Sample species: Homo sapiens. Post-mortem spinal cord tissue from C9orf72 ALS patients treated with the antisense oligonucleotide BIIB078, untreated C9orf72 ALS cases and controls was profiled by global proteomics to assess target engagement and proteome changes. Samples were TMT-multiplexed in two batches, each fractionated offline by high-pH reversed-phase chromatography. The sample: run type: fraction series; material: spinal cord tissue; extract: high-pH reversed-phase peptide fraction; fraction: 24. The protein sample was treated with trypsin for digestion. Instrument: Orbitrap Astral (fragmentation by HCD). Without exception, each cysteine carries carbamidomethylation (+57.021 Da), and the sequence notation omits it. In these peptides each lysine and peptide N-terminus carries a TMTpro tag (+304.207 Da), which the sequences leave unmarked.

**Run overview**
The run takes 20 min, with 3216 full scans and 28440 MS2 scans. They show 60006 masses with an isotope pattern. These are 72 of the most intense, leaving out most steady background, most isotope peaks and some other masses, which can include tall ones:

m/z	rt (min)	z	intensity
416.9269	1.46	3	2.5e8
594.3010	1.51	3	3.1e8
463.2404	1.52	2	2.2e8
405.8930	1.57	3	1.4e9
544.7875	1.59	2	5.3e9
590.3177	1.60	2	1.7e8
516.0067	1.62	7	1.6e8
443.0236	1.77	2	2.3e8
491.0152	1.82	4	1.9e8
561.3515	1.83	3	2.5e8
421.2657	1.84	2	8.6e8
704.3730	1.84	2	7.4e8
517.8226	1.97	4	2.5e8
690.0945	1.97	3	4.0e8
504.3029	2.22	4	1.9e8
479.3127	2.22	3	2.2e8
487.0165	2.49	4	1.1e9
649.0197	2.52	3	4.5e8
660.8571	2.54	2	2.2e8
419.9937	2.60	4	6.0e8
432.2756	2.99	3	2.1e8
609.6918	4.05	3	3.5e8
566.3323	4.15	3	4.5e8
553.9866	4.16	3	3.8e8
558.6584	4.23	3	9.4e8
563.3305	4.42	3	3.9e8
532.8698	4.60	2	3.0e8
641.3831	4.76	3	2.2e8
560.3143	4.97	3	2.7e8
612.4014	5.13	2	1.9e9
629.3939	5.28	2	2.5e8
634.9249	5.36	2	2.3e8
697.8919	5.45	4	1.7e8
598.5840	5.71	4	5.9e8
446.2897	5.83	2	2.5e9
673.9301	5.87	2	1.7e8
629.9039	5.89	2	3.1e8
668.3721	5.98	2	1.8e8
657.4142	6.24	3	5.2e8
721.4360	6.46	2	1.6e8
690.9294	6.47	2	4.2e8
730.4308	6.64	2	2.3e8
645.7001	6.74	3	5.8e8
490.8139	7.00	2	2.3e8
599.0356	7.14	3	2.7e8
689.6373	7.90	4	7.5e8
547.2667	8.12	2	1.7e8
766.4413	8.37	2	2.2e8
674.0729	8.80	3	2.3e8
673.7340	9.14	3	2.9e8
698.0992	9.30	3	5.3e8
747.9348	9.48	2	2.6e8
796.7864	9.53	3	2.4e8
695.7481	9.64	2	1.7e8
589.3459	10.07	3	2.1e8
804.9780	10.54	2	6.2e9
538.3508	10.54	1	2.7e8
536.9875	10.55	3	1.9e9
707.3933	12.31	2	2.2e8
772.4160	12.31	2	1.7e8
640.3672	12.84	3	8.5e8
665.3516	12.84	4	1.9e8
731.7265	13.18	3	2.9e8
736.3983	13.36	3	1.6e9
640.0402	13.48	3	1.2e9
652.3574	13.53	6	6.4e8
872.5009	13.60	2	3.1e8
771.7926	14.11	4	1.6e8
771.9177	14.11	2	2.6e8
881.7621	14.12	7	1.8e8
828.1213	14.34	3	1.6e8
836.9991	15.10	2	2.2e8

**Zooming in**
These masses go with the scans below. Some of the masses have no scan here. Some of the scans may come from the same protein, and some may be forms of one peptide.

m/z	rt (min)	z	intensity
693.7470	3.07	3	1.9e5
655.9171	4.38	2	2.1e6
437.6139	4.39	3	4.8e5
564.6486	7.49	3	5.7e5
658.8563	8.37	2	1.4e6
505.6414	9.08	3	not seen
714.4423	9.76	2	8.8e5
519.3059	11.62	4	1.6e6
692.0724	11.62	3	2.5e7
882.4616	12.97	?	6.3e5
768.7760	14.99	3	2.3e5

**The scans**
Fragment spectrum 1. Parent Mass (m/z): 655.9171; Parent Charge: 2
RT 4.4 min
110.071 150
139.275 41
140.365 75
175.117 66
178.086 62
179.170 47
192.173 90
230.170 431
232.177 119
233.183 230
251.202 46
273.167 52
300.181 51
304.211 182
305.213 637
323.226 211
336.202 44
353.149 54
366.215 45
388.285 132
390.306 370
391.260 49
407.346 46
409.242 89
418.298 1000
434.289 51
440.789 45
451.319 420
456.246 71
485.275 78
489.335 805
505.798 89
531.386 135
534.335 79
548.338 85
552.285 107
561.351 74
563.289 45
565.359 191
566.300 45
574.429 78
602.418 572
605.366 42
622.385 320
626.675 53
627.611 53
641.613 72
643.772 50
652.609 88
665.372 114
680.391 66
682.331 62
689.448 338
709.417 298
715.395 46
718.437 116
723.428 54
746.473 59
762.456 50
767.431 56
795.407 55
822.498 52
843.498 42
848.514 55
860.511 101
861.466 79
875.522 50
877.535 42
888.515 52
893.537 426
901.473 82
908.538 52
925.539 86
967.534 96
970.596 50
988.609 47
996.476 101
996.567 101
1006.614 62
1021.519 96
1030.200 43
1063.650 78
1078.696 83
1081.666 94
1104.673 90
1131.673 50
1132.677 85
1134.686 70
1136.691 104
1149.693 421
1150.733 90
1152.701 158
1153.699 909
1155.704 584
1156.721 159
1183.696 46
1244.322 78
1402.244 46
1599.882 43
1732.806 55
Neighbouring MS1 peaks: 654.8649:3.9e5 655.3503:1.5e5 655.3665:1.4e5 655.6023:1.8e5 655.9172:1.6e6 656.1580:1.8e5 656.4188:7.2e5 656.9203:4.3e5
ID: IITGGNK, probability 0.85
Peak identities:
intact tag: 305.213
a1: 390.306
b1: 418.298
y1-NH3: 434.289
y1: 451.319
b2: 531.386
y2-NH3: 548.338
y2: 565.359
y3-NH3: 605.366
y3: 622.385
b4: 689.448
b5: 746.473
b6-NH3: 843.498
b6: 860.511
y6-H2O: 875.522
y6: 893.537

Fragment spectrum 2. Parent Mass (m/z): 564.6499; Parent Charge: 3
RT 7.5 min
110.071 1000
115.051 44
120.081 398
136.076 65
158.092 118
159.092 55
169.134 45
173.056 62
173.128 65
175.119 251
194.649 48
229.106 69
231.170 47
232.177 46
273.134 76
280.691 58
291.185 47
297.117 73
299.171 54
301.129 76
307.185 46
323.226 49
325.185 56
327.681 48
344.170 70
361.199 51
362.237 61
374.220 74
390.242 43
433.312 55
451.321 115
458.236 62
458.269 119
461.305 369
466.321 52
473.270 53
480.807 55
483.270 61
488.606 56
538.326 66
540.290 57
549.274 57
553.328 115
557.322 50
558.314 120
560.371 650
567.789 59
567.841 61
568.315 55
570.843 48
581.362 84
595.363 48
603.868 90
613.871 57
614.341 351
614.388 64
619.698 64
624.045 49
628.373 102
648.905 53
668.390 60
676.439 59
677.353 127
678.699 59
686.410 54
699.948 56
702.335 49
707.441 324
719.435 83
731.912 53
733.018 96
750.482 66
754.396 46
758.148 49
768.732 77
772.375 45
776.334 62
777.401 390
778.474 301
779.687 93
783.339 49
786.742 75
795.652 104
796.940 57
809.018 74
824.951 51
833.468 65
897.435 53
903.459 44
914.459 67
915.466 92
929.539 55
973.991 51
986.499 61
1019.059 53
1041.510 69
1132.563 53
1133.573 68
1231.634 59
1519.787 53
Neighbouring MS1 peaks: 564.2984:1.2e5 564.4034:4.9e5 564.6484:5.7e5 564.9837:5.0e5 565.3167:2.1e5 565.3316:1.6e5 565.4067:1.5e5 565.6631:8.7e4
ID: GVVFAHYGPVWR, probability 0.99
Peak identities:
imm H: 110.071
imm F: 120.081
imm Y: 136.076
y1-NH3: 158.092
imm W: 159.092
y1: 175.119
internal HY-CO: 273.134
internal HY: 301.129
y2-NH3: 344.170
y2: 361.199
b1: 362.237
a2: 433.312
b6++: 458.269
b2: 461.305
y4-NH3: 540.290
y4: 557.322
b3: 560.371
b8++: 568.315
y5: 614.341
b4: 707.441
a5: 750.482
y6: 777.401
b5: 778.474
y7-NH3: 897.435
y7: 914.459
y9: 1132.563
y9 13C: 1133.573
y10: 1231.634

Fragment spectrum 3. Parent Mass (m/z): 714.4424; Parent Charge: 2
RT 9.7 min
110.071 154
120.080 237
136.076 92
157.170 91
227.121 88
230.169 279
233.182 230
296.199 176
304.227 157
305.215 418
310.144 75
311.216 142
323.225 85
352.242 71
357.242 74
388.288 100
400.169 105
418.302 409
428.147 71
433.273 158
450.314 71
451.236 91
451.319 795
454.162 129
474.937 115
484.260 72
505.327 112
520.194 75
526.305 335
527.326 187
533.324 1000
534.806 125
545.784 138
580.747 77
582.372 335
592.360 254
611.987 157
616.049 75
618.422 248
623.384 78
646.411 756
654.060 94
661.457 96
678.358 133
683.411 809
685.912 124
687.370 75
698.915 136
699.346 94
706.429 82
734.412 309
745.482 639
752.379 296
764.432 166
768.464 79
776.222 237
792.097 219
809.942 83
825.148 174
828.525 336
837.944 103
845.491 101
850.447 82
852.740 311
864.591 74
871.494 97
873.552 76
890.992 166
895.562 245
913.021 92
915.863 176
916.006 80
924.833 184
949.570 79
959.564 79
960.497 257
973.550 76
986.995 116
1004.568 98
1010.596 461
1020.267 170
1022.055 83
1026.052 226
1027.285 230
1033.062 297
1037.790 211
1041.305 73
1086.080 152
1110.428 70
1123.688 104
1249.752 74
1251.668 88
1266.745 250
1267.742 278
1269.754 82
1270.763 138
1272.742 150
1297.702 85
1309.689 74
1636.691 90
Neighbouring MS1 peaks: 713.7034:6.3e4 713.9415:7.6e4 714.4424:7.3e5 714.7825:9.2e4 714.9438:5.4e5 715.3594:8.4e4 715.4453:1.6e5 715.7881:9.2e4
ID: LDLVTMK, probability 0.98
Peak identities:
intact tag: 305.215
b1: 418.302
y1: 451.319
a2: 505.327
b2: 533.324
y2: 582.372
a3: 618.422
b3: 646.411
y3: 683.411
b4: 745.482
b5-H2O: 828.525
y5: 895.562
b6-H2O: 959.564
y6: 1010.596

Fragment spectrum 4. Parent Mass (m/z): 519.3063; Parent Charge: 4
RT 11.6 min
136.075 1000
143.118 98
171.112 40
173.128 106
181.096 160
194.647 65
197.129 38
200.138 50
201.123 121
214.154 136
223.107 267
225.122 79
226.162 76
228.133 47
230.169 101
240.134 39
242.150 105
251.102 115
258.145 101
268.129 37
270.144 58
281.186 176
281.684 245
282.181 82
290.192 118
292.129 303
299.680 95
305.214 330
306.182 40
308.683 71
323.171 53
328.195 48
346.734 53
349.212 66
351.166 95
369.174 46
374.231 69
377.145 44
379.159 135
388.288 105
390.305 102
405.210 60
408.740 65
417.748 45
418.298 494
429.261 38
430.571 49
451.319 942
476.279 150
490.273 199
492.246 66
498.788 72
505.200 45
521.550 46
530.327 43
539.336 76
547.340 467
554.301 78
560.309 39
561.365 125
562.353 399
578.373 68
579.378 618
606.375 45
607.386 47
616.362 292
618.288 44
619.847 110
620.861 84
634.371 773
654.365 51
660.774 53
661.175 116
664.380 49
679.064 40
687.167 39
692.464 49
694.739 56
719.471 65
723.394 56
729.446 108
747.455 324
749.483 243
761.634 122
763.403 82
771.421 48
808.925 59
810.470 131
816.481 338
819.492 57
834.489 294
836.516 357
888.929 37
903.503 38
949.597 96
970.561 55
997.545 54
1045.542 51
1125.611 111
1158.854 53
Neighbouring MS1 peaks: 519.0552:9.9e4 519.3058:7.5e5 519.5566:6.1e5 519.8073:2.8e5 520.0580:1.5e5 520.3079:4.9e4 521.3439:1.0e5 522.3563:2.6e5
ID: LESLSYQLSGLQK, probability 0.99
Peak identities:
imm Y: 136.075
internal GL-CO: 143.118
internal GL: 171.112
internal SL-CO: 173.128
internal SL: 201.123
internal QL-CO: 214.154
internal SY-CO: 223.107
y1++: 226.162
internal LSG-H2O: 240.134
internal QL: 242.150
internal SY: 251.102
internal LSG: 258.145
y2++: 290.192
internal YQ: 292.129
intact tag: 305.214
y3++: 346.734
internal SYQ: 379.159
a1: 390.305
internal YQL: 405.210
b1: 418.298
y1: 451.319
internal LSYQ: 492.246
y7-H2O++: 530.327
y7++: 539.336
b2: 547.340
y2-H2O: 561.365
y2-NH3: 562.353
y2: 579.378
a3: 606.375
b3-H2O: 616.362
y8++: 620.861
b3: 634.371
y9++: 664.380
y3: 692.464
b4-H2O: 729.446
b4: 747.455
y4: 749.483
b5-H2O: 816.481
y5-NH3: 819.492
b5: 834.489
y5: 836.516
y6: 949.597
b6: 997.545
b7: 1125.611

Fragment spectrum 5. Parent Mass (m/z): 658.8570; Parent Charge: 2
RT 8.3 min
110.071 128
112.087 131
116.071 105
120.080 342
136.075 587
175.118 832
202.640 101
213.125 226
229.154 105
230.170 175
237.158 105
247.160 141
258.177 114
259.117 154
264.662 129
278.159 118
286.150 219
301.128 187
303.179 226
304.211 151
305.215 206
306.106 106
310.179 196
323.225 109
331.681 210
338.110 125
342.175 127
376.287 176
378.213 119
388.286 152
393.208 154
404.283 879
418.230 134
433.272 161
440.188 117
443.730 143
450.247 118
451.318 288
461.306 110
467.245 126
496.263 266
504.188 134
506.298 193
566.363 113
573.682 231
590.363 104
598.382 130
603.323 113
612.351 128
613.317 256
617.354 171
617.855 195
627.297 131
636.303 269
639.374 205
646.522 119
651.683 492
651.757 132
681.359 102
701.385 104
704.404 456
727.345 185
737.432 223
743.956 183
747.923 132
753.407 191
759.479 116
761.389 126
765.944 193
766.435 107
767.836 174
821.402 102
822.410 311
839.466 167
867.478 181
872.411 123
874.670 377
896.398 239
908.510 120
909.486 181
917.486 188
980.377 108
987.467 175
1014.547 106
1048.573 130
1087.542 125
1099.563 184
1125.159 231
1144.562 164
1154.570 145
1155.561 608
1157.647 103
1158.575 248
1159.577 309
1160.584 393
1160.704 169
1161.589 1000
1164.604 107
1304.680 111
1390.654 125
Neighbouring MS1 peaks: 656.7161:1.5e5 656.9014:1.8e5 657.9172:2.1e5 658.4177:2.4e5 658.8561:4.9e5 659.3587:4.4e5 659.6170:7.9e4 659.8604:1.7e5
ID: VWNYFQR, probability 0.99
Peak identities:
imm R-NH3: 112.087
imm F: 120.080
imm Y: 136.075
y1: 175.118
y2-NH3: 286.150
y2: 303.179
intact tag: 305.215
a1: 376.287
b1: 404.283
y3: 450.247
b2: 590.363
y4: 613.317
b3: 704.404
y5: 727.345
b4: 867.478
y6-NH3: 896.398
b5: 1014.547

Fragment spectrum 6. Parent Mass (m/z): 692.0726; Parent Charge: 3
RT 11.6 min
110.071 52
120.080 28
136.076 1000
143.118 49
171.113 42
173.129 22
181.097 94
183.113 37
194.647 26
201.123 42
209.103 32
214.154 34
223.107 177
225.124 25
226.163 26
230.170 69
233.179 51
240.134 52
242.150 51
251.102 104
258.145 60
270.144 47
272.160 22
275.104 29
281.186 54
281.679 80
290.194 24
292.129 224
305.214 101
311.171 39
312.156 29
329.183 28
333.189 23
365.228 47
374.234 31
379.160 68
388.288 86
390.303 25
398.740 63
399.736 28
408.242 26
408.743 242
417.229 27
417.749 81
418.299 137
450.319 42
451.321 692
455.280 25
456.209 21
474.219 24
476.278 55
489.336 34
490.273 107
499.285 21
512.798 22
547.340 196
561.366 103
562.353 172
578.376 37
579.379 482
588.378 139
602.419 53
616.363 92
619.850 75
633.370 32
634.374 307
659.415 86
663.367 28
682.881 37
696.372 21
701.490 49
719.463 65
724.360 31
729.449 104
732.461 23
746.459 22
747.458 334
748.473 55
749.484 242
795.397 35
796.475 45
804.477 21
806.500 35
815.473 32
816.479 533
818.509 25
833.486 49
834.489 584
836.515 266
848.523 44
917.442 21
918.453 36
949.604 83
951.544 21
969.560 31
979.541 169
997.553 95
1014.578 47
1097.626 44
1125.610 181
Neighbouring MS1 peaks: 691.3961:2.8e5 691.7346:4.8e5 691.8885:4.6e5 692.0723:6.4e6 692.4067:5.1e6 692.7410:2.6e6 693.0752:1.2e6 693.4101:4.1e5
The same neutral mass as scan 4, in a different charge state and at about the same time. Shared peaks include that scan's b7, y1, y1++, y2, y2++, y4, y5 and y6.
ID: LESLSYQLSGLQK, probability 0.99
Peak identities:
imm Y: 136.076
internal GL-CO: 143.118
internal GL: 171.113
internal SL-CO: 173.129
internal SL-H2O: 183.113
internal SL: 201.123
internal QL-CO: 214.154
internal SY-CO: 223.107
y1++: 226.163
internal LSG-H2O: 240.134
internal QL: 242.150
internal SY: 251.102
internal LSG: 258.145
y2-NH3++: 281.679
y2++: 290.194
internal YQ: 292.129
intact tag: 305.214
internal QLS-H2O: 311.171
internal QLS: 329.183
internal SYQ: 379.160
a1: 390.303
b1: 418.299
y1: 451.321
b2: 547.340
y2-H2O: 561.366
y2-NH3: 562.353
y2: 579.379
b3-H2O: 616.363
b3: 634.374
a4: 719.463
b4-H2O: 729.449
y4-NH3: 732.461
b4: 747.458
y4: 749.484
a5: 806.500
b5-H2O: 816.479
y5-H2O: 818.509
b5: 834.489
y5: 836.515
y6: 949.604
a6: 969.560
b6-H2O: 979.541
b6: 997.553
b7: 1125.610

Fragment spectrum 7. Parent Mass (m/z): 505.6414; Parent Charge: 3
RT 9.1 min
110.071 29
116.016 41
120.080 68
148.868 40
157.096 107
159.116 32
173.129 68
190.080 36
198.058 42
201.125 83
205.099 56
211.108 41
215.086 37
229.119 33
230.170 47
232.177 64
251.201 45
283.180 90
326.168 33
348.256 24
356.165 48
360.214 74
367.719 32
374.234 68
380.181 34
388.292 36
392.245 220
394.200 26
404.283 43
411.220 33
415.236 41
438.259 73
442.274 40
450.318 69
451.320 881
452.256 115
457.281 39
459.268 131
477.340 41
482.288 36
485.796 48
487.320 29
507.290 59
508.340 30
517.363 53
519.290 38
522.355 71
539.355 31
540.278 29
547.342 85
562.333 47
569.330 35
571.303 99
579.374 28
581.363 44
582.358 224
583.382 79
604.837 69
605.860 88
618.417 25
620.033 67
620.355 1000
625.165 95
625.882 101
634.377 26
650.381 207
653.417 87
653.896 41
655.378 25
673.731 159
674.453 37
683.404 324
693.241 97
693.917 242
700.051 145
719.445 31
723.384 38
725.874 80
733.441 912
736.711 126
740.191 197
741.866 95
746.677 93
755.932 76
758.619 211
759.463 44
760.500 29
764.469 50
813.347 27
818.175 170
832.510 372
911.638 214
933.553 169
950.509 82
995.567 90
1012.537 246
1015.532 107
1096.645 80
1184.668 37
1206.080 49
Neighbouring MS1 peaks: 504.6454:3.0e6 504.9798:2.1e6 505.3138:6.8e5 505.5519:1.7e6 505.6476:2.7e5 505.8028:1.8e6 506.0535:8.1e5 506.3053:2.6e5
Relative to scan 3, the neutral mass is about 87.03 Da heavier. The peaks in common include scan 3's y1, y2 and y3. Shifted by that mass: scan 3's b2 to 620.355 (b3 here), b3 to 733.441 (b4 here), b4 to 832.510 (b5 here).
ID: SLDLVTMK, probability 0.98
Peak identities:
internal VT-CO: 173.129
internal VT: 201.125
internal LD: 229.119
b1: 392.245
y1: 451.320
a2: 477.340
b2-H2O: 487.320
y7++: 562.333
y2: 582.358
b3: 620.355
y3: 683.404
b4: 733.441
y4-H2O: 764.469
b5: 832.510
b6: 933.553

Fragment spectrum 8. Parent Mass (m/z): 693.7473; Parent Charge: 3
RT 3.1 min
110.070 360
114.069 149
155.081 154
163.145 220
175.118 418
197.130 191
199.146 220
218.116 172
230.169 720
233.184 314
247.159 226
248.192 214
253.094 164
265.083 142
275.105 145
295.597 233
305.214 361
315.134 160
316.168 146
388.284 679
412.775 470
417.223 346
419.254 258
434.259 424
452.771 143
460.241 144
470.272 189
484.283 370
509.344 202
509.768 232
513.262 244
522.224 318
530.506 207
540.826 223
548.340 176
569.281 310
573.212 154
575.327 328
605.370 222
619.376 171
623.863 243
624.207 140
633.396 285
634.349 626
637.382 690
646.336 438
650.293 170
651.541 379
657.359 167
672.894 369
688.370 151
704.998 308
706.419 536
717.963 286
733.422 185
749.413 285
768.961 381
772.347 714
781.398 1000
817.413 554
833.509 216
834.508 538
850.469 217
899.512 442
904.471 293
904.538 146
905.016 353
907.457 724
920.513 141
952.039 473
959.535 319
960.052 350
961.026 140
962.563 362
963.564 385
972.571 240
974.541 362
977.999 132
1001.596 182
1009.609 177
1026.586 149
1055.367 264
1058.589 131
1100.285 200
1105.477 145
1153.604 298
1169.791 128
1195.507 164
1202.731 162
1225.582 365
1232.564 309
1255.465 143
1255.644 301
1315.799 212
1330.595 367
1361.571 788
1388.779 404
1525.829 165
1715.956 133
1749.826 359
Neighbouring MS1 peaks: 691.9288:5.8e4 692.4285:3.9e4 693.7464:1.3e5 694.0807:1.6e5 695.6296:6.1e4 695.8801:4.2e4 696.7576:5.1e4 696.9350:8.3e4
ID: EPDKPAPVEGK, probability 0.90
Peak identities:
intact tag: 305.214
b1: 434.259
y6++: 452.771
y3-H2O: 619.376
b6++: 623.863
y3: 637.382
b3: 646.336
y5: 833.509
y6: 904.538
y7: 1001.596

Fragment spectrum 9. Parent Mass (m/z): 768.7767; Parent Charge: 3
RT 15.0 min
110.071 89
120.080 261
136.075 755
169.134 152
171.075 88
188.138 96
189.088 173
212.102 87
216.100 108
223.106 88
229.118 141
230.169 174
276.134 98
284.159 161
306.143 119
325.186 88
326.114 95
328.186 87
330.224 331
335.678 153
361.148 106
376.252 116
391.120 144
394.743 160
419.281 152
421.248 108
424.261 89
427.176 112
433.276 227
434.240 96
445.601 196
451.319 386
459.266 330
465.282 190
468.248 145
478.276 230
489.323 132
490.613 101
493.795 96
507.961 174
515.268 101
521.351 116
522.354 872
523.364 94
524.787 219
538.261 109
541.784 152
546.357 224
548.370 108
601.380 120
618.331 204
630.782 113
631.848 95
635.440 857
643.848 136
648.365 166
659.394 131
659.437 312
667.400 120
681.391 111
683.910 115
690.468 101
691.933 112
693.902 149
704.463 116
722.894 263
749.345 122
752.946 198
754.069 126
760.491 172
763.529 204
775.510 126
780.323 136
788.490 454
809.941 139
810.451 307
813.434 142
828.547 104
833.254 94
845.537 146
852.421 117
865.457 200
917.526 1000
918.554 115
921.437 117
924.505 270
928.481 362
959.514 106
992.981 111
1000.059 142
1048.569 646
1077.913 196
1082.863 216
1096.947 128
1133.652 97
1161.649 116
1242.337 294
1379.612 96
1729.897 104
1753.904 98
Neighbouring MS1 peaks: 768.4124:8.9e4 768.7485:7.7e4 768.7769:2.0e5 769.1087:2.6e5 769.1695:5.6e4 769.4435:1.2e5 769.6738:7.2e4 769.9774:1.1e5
ID: QLLEEMLTSYRLAK as its M+1 isotope, probability 0.90
Peak identities:
imm Y: 136.075
b1: 433.276
y1: 451.319
y2: 522.354
b2: 546.357
y3: 635.440
b3: 659.437
y9++: 693.902
a4: 760.491
b4: 788.490
b5: 917.526
b6: 1048.569
a7: 1133.652
b7: 1161.649

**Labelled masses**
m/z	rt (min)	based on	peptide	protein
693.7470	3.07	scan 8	EPDKPAPVEGK	RTN1
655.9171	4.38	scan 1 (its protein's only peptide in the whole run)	IITGGNK	ABCA4 (rests on one peptide)
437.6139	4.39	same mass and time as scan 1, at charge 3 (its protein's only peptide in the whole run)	IITGGNK	ABCA4 (rests on one peptide)
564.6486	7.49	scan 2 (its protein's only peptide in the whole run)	GVVFAHYGPVWR	CYP2U1 (rests on one peptide)
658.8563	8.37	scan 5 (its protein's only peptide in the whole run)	VWNYFQR	ENPP2 (rests on one peptide)
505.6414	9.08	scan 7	SLDLVTMK	SEPTIN11 (or a close relative)
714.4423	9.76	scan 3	LDLVTMK	SEPTIN11 (or a close relative)
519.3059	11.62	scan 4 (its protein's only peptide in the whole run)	LESLSYQLSGLQK	LMNB2 (rests on one peptide)
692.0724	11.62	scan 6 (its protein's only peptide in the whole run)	LESLSYQLSGLQK	LMNB2 (rests on one peptide)
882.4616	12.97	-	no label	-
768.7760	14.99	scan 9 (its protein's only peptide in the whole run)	QLLEEMLTSYRLAK as its M+1 isotope	PPM1B (rests on one peptide)

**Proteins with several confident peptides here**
- Scans 3 and 7: 2 peptides of Septin-11 (SEPTIN11, Q9NVA2). These scans cover residues 163-170 of its 429 residues. Each could also come from a close relative.